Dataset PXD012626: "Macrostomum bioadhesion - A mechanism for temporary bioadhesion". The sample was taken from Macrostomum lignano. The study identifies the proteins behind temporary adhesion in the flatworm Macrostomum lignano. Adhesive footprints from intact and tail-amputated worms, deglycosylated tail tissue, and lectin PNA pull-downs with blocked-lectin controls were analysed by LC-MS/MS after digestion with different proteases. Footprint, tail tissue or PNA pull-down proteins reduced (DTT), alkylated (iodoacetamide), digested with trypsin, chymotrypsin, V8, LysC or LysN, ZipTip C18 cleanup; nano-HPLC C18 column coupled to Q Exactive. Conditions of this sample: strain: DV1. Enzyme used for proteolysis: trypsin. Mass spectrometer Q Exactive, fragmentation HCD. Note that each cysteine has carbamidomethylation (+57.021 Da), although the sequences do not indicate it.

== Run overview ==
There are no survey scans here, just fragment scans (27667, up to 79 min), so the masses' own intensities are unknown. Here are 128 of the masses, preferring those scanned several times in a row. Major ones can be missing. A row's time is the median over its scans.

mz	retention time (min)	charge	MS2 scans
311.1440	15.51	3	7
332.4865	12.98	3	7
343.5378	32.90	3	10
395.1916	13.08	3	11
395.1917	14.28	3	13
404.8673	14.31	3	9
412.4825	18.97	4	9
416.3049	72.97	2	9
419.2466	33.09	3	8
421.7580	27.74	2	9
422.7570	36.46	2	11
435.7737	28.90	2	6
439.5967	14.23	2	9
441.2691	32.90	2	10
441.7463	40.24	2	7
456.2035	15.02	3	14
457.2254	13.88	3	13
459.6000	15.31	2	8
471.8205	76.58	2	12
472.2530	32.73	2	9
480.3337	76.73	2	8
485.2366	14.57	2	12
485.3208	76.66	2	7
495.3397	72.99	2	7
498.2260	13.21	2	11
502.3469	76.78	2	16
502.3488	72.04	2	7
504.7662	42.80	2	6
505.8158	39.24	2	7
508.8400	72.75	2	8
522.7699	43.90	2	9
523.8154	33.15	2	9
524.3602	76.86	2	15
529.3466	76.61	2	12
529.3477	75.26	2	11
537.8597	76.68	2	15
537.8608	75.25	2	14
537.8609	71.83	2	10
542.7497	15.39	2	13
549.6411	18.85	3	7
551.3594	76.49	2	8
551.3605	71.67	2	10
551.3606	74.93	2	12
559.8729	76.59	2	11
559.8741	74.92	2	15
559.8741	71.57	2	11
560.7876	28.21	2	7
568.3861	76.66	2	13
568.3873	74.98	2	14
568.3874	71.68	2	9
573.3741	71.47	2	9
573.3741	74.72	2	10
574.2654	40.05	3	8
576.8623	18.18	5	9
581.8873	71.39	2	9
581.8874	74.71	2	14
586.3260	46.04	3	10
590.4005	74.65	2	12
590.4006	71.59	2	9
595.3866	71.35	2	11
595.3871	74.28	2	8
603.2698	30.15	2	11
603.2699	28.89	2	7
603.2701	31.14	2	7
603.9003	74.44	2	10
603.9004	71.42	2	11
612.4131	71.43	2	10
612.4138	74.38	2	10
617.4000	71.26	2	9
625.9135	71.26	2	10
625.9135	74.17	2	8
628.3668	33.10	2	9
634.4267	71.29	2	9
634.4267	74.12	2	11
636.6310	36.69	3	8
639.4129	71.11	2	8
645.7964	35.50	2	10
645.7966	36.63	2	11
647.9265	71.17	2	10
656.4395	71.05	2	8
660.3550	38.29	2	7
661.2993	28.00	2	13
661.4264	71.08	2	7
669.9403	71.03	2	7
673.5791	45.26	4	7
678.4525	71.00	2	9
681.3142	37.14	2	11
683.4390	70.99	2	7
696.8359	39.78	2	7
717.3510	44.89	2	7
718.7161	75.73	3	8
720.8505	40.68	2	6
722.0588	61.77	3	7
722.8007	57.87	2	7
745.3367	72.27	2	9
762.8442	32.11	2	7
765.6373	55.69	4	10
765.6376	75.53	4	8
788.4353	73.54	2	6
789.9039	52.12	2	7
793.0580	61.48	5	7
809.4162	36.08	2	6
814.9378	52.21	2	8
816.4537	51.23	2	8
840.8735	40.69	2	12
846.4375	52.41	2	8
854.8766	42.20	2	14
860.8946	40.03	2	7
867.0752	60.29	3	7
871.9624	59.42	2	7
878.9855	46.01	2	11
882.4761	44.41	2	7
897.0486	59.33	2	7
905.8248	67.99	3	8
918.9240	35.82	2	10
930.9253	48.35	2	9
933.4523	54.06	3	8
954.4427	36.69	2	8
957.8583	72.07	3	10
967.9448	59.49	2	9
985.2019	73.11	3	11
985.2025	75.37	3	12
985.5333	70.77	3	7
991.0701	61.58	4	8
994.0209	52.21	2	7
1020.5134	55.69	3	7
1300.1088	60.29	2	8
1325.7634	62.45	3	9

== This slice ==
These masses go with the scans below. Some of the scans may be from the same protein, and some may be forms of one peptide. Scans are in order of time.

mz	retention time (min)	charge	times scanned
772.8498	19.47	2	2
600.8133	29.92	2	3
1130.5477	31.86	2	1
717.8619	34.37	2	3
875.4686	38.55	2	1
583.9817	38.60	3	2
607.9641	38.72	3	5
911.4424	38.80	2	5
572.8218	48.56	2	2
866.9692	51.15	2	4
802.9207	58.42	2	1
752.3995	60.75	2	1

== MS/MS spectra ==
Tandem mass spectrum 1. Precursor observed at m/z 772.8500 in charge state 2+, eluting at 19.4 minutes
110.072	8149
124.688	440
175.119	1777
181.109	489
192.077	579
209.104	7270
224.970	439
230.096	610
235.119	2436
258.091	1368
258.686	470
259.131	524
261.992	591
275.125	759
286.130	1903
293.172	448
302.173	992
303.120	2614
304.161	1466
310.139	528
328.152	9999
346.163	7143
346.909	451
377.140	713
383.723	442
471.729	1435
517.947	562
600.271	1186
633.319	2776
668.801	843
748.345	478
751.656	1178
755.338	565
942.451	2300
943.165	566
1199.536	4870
Candidate: AHHPCPPDSIEER
Chance of being right: 99%
Labelled peaks: 110.072: imm(H), 175.119: y1, 181.109: a2, 209.104: b2, 230.096: int PC-CO, 235.119: int HP, 258.091: int PC, 275.125: int HH, 304.161: y2, 310.139: int PPD, 328.152: b3-H2O, 346.163: b3, 471.729: y8 2+, 600.271: y10 2+, 633.319: y5, 668.801: y11 2+, 748.345: y6, 942.451: y8, 1199.536: y10

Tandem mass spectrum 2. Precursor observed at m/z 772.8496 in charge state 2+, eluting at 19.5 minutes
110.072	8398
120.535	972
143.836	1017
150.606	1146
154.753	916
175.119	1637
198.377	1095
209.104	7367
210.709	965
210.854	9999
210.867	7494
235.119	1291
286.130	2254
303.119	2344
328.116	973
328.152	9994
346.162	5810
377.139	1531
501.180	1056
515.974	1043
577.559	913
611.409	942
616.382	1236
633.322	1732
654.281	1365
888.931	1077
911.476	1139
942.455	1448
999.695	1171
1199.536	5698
Same precursor as scan 1 and at about the same time. Recurring here: scan 1's b2, b3, y1, y5, y8 and y10.
Candidate: AHHPCPPDSIEER
Chance of being right: 90%
Labelled peaks: 110.072: imm(H), 175.119: y1, 209.104: b2, 235.119: int HP, 328.152: b3-H2O, 346.162: b3, 633.322: y5, 942.455: y8, 1199.536: y10

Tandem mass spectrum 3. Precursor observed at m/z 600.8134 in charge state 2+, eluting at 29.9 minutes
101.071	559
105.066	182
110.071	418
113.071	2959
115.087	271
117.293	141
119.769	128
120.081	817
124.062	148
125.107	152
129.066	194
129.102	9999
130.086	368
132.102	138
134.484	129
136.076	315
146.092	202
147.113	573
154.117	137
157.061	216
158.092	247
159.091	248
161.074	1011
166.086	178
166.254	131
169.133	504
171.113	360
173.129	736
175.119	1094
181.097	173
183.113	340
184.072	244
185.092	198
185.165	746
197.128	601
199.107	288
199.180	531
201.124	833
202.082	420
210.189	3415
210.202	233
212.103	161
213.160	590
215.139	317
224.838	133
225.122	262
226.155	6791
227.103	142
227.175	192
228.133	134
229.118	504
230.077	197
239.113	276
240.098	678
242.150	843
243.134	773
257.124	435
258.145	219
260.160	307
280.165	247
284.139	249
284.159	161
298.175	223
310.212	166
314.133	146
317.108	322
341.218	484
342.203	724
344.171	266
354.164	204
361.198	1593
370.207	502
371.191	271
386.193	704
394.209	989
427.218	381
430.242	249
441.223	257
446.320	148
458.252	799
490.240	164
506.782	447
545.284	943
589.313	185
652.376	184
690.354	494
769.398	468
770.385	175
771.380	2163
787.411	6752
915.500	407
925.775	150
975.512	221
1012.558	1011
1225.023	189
Candidate: GMPKPTVEWR
Chance of being right: 99%
Labelled peaks: 158.092: y1-NH3, 159.091: imm(W), 161.074: a2, 175.119: y1, 280.165: int PTV-H2O, 298.175: int PTV, 344.171: y2-NH3, 361.198: y2, 394.209: y6 2+, 427.218: int PTVE, 458.252: y7 2+, 490.240: y3, 506.782: y8 2+, 589.313: y4, 690.354: y5, 769.398: y6-H2O, 770.385: y6-NH3, 787.411: y6, 915.500: y7, 1012.558: y8

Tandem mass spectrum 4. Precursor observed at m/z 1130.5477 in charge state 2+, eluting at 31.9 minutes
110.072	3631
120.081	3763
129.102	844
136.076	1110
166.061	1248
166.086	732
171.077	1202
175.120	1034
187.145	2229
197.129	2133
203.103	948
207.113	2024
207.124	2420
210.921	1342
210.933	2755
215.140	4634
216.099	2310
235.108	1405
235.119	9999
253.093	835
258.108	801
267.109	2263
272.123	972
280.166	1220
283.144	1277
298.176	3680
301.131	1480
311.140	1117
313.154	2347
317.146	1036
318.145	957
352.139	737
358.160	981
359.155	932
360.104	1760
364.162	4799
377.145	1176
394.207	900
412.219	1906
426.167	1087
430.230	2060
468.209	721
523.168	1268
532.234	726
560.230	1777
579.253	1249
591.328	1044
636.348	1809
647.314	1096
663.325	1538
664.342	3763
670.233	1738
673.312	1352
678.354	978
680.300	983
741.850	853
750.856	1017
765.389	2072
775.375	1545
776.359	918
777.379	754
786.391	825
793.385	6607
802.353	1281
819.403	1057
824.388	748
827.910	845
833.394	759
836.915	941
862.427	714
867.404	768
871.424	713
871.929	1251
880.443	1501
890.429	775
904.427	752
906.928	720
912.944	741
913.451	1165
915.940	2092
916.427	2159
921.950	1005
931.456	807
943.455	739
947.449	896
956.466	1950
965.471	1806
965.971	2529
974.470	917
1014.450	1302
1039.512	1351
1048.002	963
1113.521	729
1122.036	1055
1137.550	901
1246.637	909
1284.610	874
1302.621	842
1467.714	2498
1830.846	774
Candidate: ITTNPHEPLKDHSTTSTSFF
Chance of being right: 99%
Labelled peaks: 110.072: imm(H), 120.081: imm(F), 166.086: y1, 187.145: a2, 197.129: b2-H2O, 203.103: int TT, 207.113: int SF-CO, 207.124: int PH-CO, 215.140: b2, 216.099: int TN, 235.108: int SF, 235.119: int PH, 253.093: int DH, 267.109: int HE, 298.176: b3-H2O, 313.154: y2, 317.146: int TTN, 364.162: int PHE, 412.219: b4-H2O, 430.230: b4, 591.328: int PLKDH, 636.348: a6, 647.314: b6-NH3, 664.342: b6, 678.354: int PLKDHS, 765.389: a7, 775.375: b7-H2O, 776.359: b7-NH3, 777.379: b14-H2O 2+, 786.391: b14 2+, 793.385: b7, 827.910: b15-H2O 2+, 836.915: b15 2+, 867.404: y15 2+, 871.424: b16-H2O 2+, 871.929: b16-NH3 2+, 880.443: b16 2+, 890.429: b8, 906.928: y16-H2O 2+, 915.940: y16 2+, 921.950: b17-H2O 2+, 965.471: b18-H2O 2+, 965.971: b18-NH3 2+, 974.470: b18 2+, 1014.450: y9, 1039.512: b19-NH3 2+, 1048.002: b19 2+, 1122.036: precursor-NH3 2+, 1246.637: b11, 1467.714: y13, 1830.846: y16

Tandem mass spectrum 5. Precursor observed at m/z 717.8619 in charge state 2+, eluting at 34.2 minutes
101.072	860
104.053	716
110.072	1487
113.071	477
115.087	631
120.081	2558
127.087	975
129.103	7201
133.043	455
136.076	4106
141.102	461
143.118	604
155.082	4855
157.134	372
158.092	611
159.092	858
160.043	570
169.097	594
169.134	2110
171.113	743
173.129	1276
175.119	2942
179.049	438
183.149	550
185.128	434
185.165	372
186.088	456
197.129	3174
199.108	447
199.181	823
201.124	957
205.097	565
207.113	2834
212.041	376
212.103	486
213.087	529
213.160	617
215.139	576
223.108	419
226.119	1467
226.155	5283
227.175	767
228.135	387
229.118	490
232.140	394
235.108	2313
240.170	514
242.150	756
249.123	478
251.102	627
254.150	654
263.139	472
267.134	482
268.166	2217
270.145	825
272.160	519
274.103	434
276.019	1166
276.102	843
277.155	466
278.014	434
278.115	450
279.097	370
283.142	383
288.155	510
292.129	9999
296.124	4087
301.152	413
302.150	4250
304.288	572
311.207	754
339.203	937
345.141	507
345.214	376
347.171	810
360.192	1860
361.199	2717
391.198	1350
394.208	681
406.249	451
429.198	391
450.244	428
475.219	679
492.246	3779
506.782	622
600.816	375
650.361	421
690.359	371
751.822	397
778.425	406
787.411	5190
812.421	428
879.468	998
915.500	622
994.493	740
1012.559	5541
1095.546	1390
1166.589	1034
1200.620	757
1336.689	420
Compared with scan 3, the neutral mass is about 234.10 Da heavier. Shared peaks include scan 3's y1, y2, y5, y6, y6 2+, y7, y8 and y8 2+.
Candidate: AYGMPKPTVEWR
Chance of being right: 99%
Labelled peaks: 104.053: imm(M), 136.076: imm(Y), 158.092: y1-NH3, 159.092: imm(W), 175.119: y1, 207.113: a2, 235.108: b2, 292.129: b3, 361.199: y2, 394.208: y6 2+, 506.782: y8 2+, 600.816: y10 2+, 690.359: y5, 787.411: y6, 915.500: y7, 1012.559: y8, 1200.620: y10

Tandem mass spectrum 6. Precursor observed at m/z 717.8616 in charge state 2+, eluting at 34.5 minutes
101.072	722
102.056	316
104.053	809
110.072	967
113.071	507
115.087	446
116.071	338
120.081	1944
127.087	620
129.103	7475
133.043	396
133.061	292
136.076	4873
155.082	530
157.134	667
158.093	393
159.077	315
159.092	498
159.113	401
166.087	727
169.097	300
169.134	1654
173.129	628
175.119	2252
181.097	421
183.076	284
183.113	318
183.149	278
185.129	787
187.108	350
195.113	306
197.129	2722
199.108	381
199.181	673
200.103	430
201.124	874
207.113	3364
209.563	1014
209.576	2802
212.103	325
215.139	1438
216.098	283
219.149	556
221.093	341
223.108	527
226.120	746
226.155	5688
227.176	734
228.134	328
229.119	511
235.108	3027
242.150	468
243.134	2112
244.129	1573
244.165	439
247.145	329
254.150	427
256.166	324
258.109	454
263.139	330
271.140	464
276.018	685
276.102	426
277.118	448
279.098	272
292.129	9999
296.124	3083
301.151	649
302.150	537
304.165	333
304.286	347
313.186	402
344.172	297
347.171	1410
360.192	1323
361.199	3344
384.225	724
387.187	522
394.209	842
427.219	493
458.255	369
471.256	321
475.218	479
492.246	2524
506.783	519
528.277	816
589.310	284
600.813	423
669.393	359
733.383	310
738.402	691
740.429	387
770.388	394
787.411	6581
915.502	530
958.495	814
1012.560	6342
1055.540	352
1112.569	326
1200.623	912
Same precursor as scan 5 and at about the same time. The peaks in common include that scan's y2, y6, y6 2+, y7, y8, y8 2+, y10 and y10 2+.
Candidate: AYGMPKPTVEWR
Chance of being right: 99%
Labelled peaks: 102.056: imm(E), 104.053: imm(M), 136.076: imm(Y), 158.093: y1-NH3, 159.092: imm(W), 173.129: int TV-CO, 175.119: y1, 181.097: int PT-H2O, 183.113: int TV-H2O, 199.108: int PT, 201.124: int TV, 207.113: a2, 221.093: int YG, 226.155: int PK, 229.119: int VE, 235.108: b2, 292.129: b3, 344.172: y2-NH3, 361.199: y2, 394.209: y6 2+, 427.219: int PTVE, 458.255: y7 2+, 506.783: y8 2+, 589.310: y4, 600.813: y10 2+, 770.388: y6-NH3, 787.411: y6, 915.502: y7, 1012.560: y8, 1200.623: y10

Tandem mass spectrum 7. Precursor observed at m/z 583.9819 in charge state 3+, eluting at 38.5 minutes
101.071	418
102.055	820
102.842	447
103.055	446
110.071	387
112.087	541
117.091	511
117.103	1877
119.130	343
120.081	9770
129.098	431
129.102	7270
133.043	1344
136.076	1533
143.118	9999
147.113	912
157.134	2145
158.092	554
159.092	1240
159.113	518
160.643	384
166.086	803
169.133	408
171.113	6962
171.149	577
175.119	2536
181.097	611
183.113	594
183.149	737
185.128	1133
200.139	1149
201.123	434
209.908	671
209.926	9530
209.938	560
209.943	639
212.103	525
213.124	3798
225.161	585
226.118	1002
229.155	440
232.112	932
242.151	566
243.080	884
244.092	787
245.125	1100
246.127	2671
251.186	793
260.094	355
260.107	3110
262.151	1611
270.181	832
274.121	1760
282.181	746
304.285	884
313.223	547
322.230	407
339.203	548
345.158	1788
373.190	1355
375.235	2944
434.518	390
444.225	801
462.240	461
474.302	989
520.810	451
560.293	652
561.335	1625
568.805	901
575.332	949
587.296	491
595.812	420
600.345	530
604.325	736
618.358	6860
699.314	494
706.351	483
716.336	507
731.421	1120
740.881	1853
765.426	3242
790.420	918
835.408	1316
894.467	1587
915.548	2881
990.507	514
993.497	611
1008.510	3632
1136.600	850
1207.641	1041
Candidate: AVVCLAKNEFGSVISR
Chance of being right: 99%
Labelled peaks: 102.055: imm(E), 112.087: imm(R-NH3), 120.081: imm(F), 133.043: imm(C(cam)), 143.118: a2, 157.134: int LA-CO, 158.092: y1-NH3, 171.113: b2, 175.119: y1, 183.113: int IS-H2O, 185.128: int LA, 200.139: int AK, 201.123: int IS, 232.112: int VC-CO, 244.092: int NE, 245.125: y2-NH3, 246.127: int CL-CO, 260.107: int VC, 262.151: y2, 270.181: b3, 274.121: int CL, 313.223: int LAK, 345.158: int CLA, 373.190: int VCL, 375.235: y3, 444.225: int VCLA, 474.302: y4, 560.293: y10-NH3 2+, 561.335: y5, 568.805: y10 2+, 595.812: y11-NH3 2+, 600.345: y6-H2O, 604.325: y11 2+, 618.358: y6, 740.881: y13 2+, 765.426: y7, 790.420: y14 2+, 894.467: y8, 990.507: y9-H2O, 1008.510: y9, 1136.600: y10, 1207.641: y11

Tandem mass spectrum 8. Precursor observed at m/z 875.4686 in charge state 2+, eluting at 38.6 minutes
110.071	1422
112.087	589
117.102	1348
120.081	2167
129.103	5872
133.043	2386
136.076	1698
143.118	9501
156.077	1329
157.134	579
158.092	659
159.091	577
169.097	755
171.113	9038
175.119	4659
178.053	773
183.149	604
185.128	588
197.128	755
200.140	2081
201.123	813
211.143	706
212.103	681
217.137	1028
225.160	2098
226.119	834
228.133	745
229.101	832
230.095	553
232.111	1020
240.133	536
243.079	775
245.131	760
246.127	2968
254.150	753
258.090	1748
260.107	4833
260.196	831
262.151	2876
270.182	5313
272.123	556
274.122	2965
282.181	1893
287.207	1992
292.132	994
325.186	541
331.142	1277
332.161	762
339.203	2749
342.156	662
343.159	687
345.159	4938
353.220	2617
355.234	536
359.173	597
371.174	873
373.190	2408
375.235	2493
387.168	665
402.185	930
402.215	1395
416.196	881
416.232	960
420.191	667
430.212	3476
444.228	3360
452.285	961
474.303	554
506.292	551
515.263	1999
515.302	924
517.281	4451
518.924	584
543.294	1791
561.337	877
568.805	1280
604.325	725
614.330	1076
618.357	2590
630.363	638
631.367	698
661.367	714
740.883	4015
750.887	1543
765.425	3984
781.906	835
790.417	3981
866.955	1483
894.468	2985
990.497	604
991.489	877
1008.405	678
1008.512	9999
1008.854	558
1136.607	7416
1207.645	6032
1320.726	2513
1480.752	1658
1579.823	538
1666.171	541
The same neutral mass as scan 7, in a different charge state and at about the same time. Recurring here: scan 7's y8, y9, y10, y10 2+, y11, y11 2+, y13 2+ and y14 2+.
Candidate: AVVCLAKNEFGSVISR
Chance of being right: 99%
Labelled peaks: 112.087: imm(R-NH3), 120.081: imm(F), 133.043: imm(C(cam)), 143.118: a2, 157.134: int LA-CO, 158.092: y1-NH3, 171.113: b2, 175.119: y1, 185.128: int LA, 200.140: int AK, 201.123: int IS, 232.111: int VC-CO, 246.127: int CL-CO, 260.107: int VC, 262.151: y2, 270.182: b3, 274.122: int CL, 292.132: int FGS, 345.159: int CLA, 359.173: int VVC, 373.190: int VCL, 375.235: y3, 402.215: a4, 430.212: b4, 444.228: int VCLA, 474.303: y4, 515.302: a5, 543.294: b5, 561.337: y5, 568.805: y10 2+, 604.325: y11 2+, 614.330: b6, 618.357: y6, 740.883: y13 2+, 765.425: y7, 781.906: y14-NH3 2+, 790.417: y14 2+, 866.955: precursor-NH3 2+, 894.468: y8, 990.497: y9-H2O, 991.489: y9-NH3, 1008.512: y9, 1136.607: y10, 1207.645: y11, 1320.726: y12, 1480.752: y13, 1579.823: y14

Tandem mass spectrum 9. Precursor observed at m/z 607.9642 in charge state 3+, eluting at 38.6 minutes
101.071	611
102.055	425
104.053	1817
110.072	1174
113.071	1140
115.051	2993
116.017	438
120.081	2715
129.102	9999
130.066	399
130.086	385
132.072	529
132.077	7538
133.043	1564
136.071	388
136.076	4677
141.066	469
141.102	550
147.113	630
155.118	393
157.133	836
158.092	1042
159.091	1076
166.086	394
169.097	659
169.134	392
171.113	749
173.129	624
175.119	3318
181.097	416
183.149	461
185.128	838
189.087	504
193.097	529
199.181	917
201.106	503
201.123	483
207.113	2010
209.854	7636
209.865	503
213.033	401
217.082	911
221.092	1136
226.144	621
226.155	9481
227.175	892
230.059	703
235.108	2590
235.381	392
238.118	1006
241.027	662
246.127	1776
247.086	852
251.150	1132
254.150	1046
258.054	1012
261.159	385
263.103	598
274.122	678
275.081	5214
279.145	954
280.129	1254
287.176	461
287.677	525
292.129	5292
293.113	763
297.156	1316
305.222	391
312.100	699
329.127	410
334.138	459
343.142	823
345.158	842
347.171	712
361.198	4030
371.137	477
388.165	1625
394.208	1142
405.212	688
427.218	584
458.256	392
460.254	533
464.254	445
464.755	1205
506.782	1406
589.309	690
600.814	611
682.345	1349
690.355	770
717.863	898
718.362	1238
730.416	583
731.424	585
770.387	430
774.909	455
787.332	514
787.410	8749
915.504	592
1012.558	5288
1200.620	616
Against scan 5, the neutral mass is about 387.16 Da heavier. Shared peaks include scan 5's y5, y6, y6 2+, y7, y8, y8 2+, y10 and y10 2+.
Candidate: NCLAYGMPKPTVEWR
Chance of being right: 99%
Labelled peaks: 102.055: imm(E), 104.053: imm(M), 133.043: imm(C(cam)), 136.076: imm(Y), 158.092: y1-NH3, 159.091: imm(W), 175.119: y1, 247.086: a2, 258.054: b2-NH3, 275.081: b2, 292.129: int AYG, 345.158: int CLA, 361.198: y2, 371.137: b3-NH3, 388.165: b3, 394.208: y6 2+, 405.212: int LAYG, 427.218: int PTVE, 458.256: y7 2+, 506.782: y8 2+, 589.309: y4, 600.814: y10 2+, 682.345: y11 2+, 690.355: y5, 717.863: y12 2+, 718.362: y12 2+ iso1, 770.387: y6-NH3, 787.410: y6, 915.504: y7, 1012.558: y8, 1200.620: y10

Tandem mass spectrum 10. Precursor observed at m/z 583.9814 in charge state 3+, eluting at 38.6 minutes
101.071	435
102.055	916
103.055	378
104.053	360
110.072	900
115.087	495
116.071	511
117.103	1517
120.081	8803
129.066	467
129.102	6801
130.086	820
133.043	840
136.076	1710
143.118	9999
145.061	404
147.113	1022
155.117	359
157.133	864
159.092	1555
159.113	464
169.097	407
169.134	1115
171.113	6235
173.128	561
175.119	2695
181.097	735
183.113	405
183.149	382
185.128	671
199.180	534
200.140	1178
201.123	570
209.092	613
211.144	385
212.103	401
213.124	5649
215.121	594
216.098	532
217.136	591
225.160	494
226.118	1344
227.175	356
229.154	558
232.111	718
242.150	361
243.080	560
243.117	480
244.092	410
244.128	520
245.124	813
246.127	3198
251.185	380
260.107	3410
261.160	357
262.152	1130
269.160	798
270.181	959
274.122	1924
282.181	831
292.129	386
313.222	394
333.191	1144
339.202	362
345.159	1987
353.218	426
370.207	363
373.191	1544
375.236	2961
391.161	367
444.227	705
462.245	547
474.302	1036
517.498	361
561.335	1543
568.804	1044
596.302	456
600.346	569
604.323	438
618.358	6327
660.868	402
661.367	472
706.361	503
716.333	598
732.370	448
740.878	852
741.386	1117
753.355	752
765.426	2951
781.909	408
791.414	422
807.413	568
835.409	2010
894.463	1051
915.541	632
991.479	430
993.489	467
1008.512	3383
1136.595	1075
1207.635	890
Same neutral mass as scan 8, at another charge and at about the same time. Recurring here: that scan's y7, y8, y9, y10, y10 2+, y11, y11 2+ and y13 2+.
Candidate: AVVCLAKNEFGSVISR
Chance of being right: 99%
Labelled peaks: 102.055: imm(E), 120.081: imm(F), 133.043: imm(C(cam)), 143.118: a2, 145.061: int GS, 157.133: int LA-CO, 171.113: b2, 173.128: int IS-CO, 175.119: y1, 183.113: int IS-H2O, 185.128: int LA, 200.140: int AK, 201.123: int IS, 216.098: int NE-CO, 226.118: int GSV-H2O, 232.111: int VC-CO, 244.092: int NE, 244.128: int GSV, 245.124: y2-NH3, 246.127: int CL-CO, 260.107: int VC, 262.152: y2, 270.181: b3, 274.122: int CL, 292.129: int FGS, 313.222: int LAK, 345.159: int CLA, 373.191: int VCL, 375.236: y3, 391.161: int NEF, 444.227: int VCLA, 474.302: y4, 561.335: y5, 568.804: y10 2+, 600.346: y6-H2O, 604.323: y11 2+, 618.358: y6, 660.868: y12 2+, 661.367: y12 2+ iso1, 732.370: y13-NH3 2+, 740.878: y13 2+, 741.386: y13 2+ iso1, 765.426: y7, 781.909: y14-NH3 2+, 894.463: y8, 991.479: y9-NH3, 1008.512: y9, 1136.595: y10, 1207.635: y11

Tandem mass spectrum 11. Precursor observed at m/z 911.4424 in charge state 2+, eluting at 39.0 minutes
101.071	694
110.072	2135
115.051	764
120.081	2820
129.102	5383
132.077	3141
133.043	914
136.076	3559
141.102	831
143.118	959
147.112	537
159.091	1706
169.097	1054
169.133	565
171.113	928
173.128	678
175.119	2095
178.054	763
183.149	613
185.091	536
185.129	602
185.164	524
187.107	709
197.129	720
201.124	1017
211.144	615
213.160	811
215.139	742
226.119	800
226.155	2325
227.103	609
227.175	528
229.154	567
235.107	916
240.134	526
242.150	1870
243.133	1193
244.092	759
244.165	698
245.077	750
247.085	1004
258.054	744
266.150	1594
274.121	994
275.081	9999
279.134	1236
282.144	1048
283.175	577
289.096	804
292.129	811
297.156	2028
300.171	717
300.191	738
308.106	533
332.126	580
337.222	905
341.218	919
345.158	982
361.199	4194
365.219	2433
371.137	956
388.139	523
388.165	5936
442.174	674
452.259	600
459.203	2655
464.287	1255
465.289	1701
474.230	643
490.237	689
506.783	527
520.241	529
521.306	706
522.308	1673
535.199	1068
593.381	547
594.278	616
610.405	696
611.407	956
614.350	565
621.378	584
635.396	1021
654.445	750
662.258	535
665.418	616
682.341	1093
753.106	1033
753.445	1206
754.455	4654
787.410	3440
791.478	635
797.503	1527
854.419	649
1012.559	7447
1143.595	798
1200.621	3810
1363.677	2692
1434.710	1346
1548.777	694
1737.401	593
Same neutral mass as scan 9, at another charge and at about the same time. Shared peaks include that scan's b3, y1, y2, y6, y8, y8 2+, y10 and y11 2+.
Candidate: NCLAYGMPKPTVEWR
Chance of being right: 99%
Labelled peaks: 133.043: imm(C(cam)), 136.076: imm(Y), 159.091: imm(W), 173.128: int TV-CO, 175.119: y1, 185.129: int LA, 201.124: int TV, 226.155: int PK, 235.107: int AY, 247.085: a2, 258.054: b2-NH3, 274.121: int CL, 275.081: b2, 292.129: int AYG, 345.158: int CLA, 361.199: y2, 371.137: b3-NH3, 388.165: b3, 442.174: b4-NH3, 459.203: b4, 490.237: y3, 506.783: y8 2+, 662.258: b6-NH3, 682.341: y11 2+, 787.410: y6, 854.419: y14 2+, 1012.559: y8, 1143.595: y9, 1200.621: y10, 1363.677: y11, 1434.710: y12

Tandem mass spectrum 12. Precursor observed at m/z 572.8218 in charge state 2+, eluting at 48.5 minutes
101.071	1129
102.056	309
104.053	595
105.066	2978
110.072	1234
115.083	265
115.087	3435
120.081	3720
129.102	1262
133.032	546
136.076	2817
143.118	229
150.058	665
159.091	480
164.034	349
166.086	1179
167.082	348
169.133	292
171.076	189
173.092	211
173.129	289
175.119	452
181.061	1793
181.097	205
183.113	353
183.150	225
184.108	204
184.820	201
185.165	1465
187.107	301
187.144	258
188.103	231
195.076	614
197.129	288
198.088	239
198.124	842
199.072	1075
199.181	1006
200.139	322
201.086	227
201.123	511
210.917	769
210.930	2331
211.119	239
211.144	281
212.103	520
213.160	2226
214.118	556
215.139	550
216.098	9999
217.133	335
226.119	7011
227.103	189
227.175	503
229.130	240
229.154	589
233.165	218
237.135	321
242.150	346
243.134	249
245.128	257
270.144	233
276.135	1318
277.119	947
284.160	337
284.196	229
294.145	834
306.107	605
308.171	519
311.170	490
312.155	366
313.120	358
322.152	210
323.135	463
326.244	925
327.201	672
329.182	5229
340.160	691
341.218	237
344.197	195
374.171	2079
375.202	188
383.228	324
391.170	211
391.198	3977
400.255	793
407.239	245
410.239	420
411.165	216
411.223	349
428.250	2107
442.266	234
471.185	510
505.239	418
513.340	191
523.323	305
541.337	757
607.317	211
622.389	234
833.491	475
Candidate: SQLVIVNPQF
Chance of being right: 99%
Labelled peaks: 101.071: imm(Q), 120.081: imm(F), 166.086: y1, 188.103: a2, 198.088: b2-H2O, 199.072: b2-NH3, 216.098: b2, 276.135: y2-H2O, 277.119: y2-NH3, 294.145: y2, 311.170: b3-H2O, 312.155: b3-NH3, 326.244: int LVI, 327.201: int IVN, 329.182: b3, 340.160: int NPQ, 341.218: int QLV, 374.171: y3-NH3, 391.198: y3, 400.255: a4, 410.239: b4-H2O, 411.223: b4-NH3, 428.250: b4, 505.239: y4, 513.340: a5, 523.323: b5-H2O, 541.337: b5, 622.389: b6-H2O, 833.491: b8-H2O

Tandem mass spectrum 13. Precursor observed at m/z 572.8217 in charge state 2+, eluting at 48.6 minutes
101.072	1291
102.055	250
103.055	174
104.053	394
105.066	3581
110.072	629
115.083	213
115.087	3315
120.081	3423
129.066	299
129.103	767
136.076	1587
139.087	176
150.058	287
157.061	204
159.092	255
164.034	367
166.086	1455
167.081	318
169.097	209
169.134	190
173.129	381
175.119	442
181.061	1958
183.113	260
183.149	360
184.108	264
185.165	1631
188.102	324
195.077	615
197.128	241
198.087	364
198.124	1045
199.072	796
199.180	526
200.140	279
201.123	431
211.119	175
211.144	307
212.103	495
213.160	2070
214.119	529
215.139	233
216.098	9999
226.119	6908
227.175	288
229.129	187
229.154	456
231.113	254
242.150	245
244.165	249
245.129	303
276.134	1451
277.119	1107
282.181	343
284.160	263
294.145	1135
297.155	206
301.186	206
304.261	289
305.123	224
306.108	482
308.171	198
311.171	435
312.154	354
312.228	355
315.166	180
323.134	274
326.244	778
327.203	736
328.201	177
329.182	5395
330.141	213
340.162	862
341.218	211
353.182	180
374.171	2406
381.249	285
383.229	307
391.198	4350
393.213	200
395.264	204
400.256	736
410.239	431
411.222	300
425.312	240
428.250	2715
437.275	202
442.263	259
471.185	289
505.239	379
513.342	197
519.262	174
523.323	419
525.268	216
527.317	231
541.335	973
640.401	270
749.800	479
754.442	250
Same precursor as scan 12 and at about the same time. The peaks in common include that scan's b2, b3, b4, b5, y1, y2, y3 and y4.
Candidate: SQLVIVNPQF
Chance of being right: 99%
Labelled peaks: 101.072: imm(Q), 120.081: imm(F), 166.086: y1, 184.108: int NP-CO, 185.165: int LV-CO, 188.102: a2, 198.087: b2-H2O, 198.124: int PQ-CO, 199.072: b2-NH3, 212.103: int NP, 213.160: int LV, 214.119: int VN, 216.098: b2, 226.119: int PQ, 242.150: int QL, 276.134: y2-H2O, 277.119: y2-NH3, 294.145: y2, 301.186: a3, 311.171: b3-H2O, 312.154: b3-NH3, 312.228: int VIV, 326.244: int LVI, 327.203: int IVN, 329.182: b3, 340.162: int NPQ, 341.218: int QLV, 374.171: y3-NH3, 391.198: y3, 400.256: a4, 410.239: b4-H2O, 411.222: b4-NH3, 425.312: int LVIV, 428.250: b4, 505.239: y4, 513.342: a5, 523.323: b5-H2O, 541.335: b5, 640.401: b6, 754.442: b7

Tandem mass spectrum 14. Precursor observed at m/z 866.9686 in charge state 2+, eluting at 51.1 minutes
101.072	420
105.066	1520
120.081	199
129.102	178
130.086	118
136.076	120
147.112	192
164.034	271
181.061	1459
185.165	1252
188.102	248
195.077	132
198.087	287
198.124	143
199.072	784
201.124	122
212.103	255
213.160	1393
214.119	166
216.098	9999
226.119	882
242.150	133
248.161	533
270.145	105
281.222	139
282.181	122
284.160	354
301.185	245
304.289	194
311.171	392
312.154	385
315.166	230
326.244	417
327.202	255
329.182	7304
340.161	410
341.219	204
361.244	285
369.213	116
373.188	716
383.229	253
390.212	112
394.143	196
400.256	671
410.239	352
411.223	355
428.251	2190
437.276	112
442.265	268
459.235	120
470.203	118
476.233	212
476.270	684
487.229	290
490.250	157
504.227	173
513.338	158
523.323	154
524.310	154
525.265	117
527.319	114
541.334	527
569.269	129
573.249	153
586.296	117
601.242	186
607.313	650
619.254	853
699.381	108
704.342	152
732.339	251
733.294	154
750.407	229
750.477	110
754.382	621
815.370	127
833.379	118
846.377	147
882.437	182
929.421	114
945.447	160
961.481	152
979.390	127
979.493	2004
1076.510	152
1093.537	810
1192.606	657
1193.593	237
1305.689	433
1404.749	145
Relative to scan 12, the neutral mass is about 588.29 Da heavier. Recurring here: scan 12's b2, b3, b4 and b5. Shifted by that mass: that scan's y1 to 754.382 (y6 here), y2 to 882.437 (y7 here), y3 to 979.493 (y8 here), y4 to 1093.537 (y9 here).
Candidate: SQLVIVNPQFMDLTK
Chance of being right: 99%
Labelled peaks: 101.072: imm(Q), 120.081: imm(F), 129.102: y1-H2O, 130.086: y1-NH3, 147.112: y1, 185.165: int LV-CO, 188.102: a2, 198.087: b2-H2O, 198.124: int PQ-CO, 199.072: b2-NH3, 212.103: int NP, 213.160: int LV, 214.119: int VN, 216.098: b2, 226.119: int PQ, 242.150: int QL, 248.161: y2, 301.185: a3, 311.171: b3-H2O, 312.154: b3-NH3, 326.244: int LVI, 327.202: int IVN, 329.182: b3, 340.161: int NPQ, 341.219: int QLV, 361.244: y3, 373.188: int PQF, 394.143: int FMD, 400.256: a4, 410.239: b4-H2O, 411.223: b4-NH3, 428.251: b4, 476.270: y4, 487.229: int NPQF, 490.250: y8 2+, 504.227: int PQFM, 513.338: a5, 523.323: b5-H2O, 524.310: b5-NH3, 541.334: b5, 607.313: y5, 619.254: int PQFMD, 732.339: int PQFMDL, 754.382: y6, 882.437: y7, 961.481: y8-H2O, 979.493: y8, 1076.510: y9-NH3, 1093.537: y9, 1192.606: y10, 1305.689: y11, 1404.749: y12

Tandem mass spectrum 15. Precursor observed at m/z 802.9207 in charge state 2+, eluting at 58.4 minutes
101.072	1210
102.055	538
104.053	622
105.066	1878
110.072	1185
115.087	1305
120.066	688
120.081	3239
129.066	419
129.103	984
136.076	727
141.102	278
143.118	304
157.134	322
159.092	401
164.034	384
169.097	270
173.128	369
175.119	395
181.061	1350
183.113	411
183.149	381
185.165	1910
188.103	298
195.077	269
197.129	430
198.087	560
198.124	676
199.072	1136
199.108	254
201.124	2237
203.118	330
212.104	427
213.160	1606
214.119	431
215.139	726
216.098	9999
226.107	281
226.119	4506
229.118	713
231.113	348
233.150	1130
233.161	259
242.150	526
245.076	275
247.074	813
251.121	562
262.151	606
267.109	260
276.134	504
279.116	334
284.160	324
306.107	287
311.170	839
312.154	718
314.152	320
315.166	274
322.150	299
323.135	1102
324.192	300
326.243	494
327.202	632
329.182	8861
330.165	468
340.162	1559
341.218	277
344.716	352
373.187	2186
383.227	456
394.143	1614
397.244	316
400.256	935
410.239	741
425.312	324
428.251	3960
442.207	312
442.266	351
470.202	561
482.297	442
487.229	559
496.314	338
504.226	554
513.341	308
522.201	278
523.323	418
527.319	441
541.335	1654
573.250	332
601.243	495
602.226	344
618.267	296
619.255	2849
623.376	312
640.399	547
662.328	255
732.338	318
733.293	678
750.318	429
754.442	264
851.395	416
Relative to scan 14, this peptide measures about 128.10 Da lighter. The peaks in common include that scan's b2, b3, b4 and b5. Moved by the same mass: that scan's y2 to 120.066 (y1 here), y3 to 233.150 (y2 here), y8 to 851.395 (y7 here).
Candidate: SQLVIVNPQFMDLT
Chance of being right: 99%
Labelled peaks: 101.072: imm(Q), 102.055: y1-H2O, 104.053: imm(M), 120.066: y1, 120.081: imm(F), 185.165: int LV-CO, 188.103: a2, 198.087: b2-H2O, 198.124: int PQ-CO, 199.072: b2-NH3, 201.124: int DL-CO, 212.104: int NP, 213.160: int LV, 214.119: int VN, 215.139: y2-H2O, 216.098: b2, 226.119: int PQ, 229.118: int DL, 233.150: y2, 242.150: int QL, 247.074: int MD, 251.121: int FM-CO, 276.134: int QF, 279.116: int FM, 311.170: b3-H2O, 312.154: b3-NH3, 326.243: int LVI, 327.202: int IVN, 329.182: b3, 330.165: y3-H2O, 340.162: int NPQ, 341.218: int QLV, 373.187: int PQF, 394.143: int FMD, 400.256: a4, 410.239: b4-H2O, 425.312: int LVIV, 428.251: b4, 487.229: int NPQF, 504.226: int PQFM, 513.341: a5, 522.201: int QFMD, 523.323: b5-H2O, 541.335: b5, 619.255: int PQFMD, 623.376: b6-NH3, 640.399: b6, 732.338: int PQFMDL, 754.442: b7, 851.395: y7

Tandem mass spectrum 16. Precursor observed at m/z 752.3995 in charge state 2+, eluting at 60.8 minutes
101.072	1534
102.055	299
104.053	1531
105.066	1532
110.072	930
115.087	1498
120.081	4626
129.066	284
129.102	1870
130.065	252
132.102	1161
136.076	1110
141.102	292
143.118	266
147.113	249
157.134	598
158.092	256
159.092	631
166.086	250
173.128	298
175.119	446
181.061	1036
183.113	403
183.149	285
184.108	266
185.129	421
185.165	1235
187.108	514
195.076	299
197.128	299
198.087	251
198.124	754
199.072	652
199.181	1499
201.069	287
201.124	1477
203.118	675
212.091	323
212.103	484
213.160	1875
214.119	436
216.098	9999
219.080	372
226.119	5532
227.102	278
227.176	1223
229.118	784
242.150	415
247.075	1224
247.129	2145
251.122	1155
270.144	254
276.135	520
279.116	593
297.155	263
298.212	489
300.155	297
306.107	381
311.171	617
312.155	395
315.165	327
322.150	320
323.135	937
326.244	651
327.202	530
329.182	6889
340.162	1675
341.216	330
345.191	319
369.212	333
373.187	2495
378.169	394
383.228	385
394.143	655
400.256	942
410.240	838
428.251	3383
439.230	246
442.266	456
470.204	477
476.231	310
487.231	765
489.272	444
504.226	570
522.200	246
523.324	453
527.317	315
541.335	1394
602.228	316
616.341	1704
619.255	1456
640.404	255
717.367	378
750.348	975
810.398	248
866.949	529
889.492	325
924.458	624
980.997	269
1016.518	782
Compared with scan 15, the neutral mass is about 101.04 Da lighter. Recurring here: scan 15's b2, b3, b4, b5 and b6. Moved by the same mass: that scan's y2 to 132.102 (y1 here), y7 to 750.348 (y6 here).
Candidate: SQLVIVNPQFMDL
Chance of being right: 99%
Labelled peaks: 101.072: imm(Q), 104.053: imm(M), 120.081: imm(F), 132.102: y1, 198.087: b2-H2O, 199.072: b2-NH3, 216.098: b2, 229.118: y2-H2O, 247.129: y2, 311.171: b3-H2O, 312.155: b3-NH3, 326.244: int LVI, 327.202: int IVN, 329.182: b3, 340.162: int NPQ, 341.216: int QLV, 373.187: int PQF, 378.169: y3, 394.143: int FMD, 400.256: a4, 410.240: b4-H2O, 428.251: b4, 439.230: int VNPQ, 487.231: int NPQF, 504.226: int PQFM, 522.200: int QFMD, 523.324: b5-H2O, 541.335: b5, 619.255: int PQFMD, 640.404: b6, 750.348: y6

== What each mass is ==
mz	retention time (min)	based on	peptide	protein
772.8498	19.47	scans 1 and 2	AHHPCPPDSIEER	Ig-like domain-containing protein (A0A1I8I158)
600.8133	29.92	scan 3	GMPKPTVEWR	Ig-like domain-containing protein (A0A1I8I158)
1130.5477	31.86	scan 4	ITTNPHEPLKDHSTTSTSFF	Ig-like domain-containing protein (A0A1I8I158)
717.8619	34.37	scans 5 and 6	AYGMPKPTVEWR	Ig-like domain-containing protein (A0A1I8I158)
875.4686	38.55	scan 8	AVVCLAKNEFGSVISR	Ig-like domain-containing protein (A0A1I8I158)
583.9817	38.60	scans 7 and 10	AVVCLAKNEFGSVISR	Ig-like domain-containing protein (A0A1I8I158)
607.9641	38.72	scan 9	NCLAYGMPKPTVEWR	Ig-like domain-containing protein (A0A1I8I158)
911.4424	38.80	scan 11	NCLAYGMPKPTVEWR	Ig-like domain-containing protein (A0A1I8I158)
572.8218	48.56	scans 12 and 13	SQLVIVNPQF	Ig-like domain-containing protein (A0A1I8I158)
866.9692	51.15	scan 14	SQLVIVNPQFMDLTK	Ig-like domain-containing protein (A0A1I8I158)
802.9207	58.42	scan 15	SQLVIVNPQFMDLT	Ig-like domain-containing protein (A0A1I8I158)
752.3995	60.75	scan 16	SQLVIVNPQFMDL	Ig-like domain-containing protein (A0A1I8I158)

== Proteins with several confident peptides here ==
- Scans 1, 2, 3, 4, 5, 6, 7, 8, 9, 10, 11, 12, 13, 14, 15 and 16: 10 peptides of Ig-like domain-containing protein (A0A1I8I158). These scans cover residues 214-228, 247-266 and 274-317 of its 1248 residues.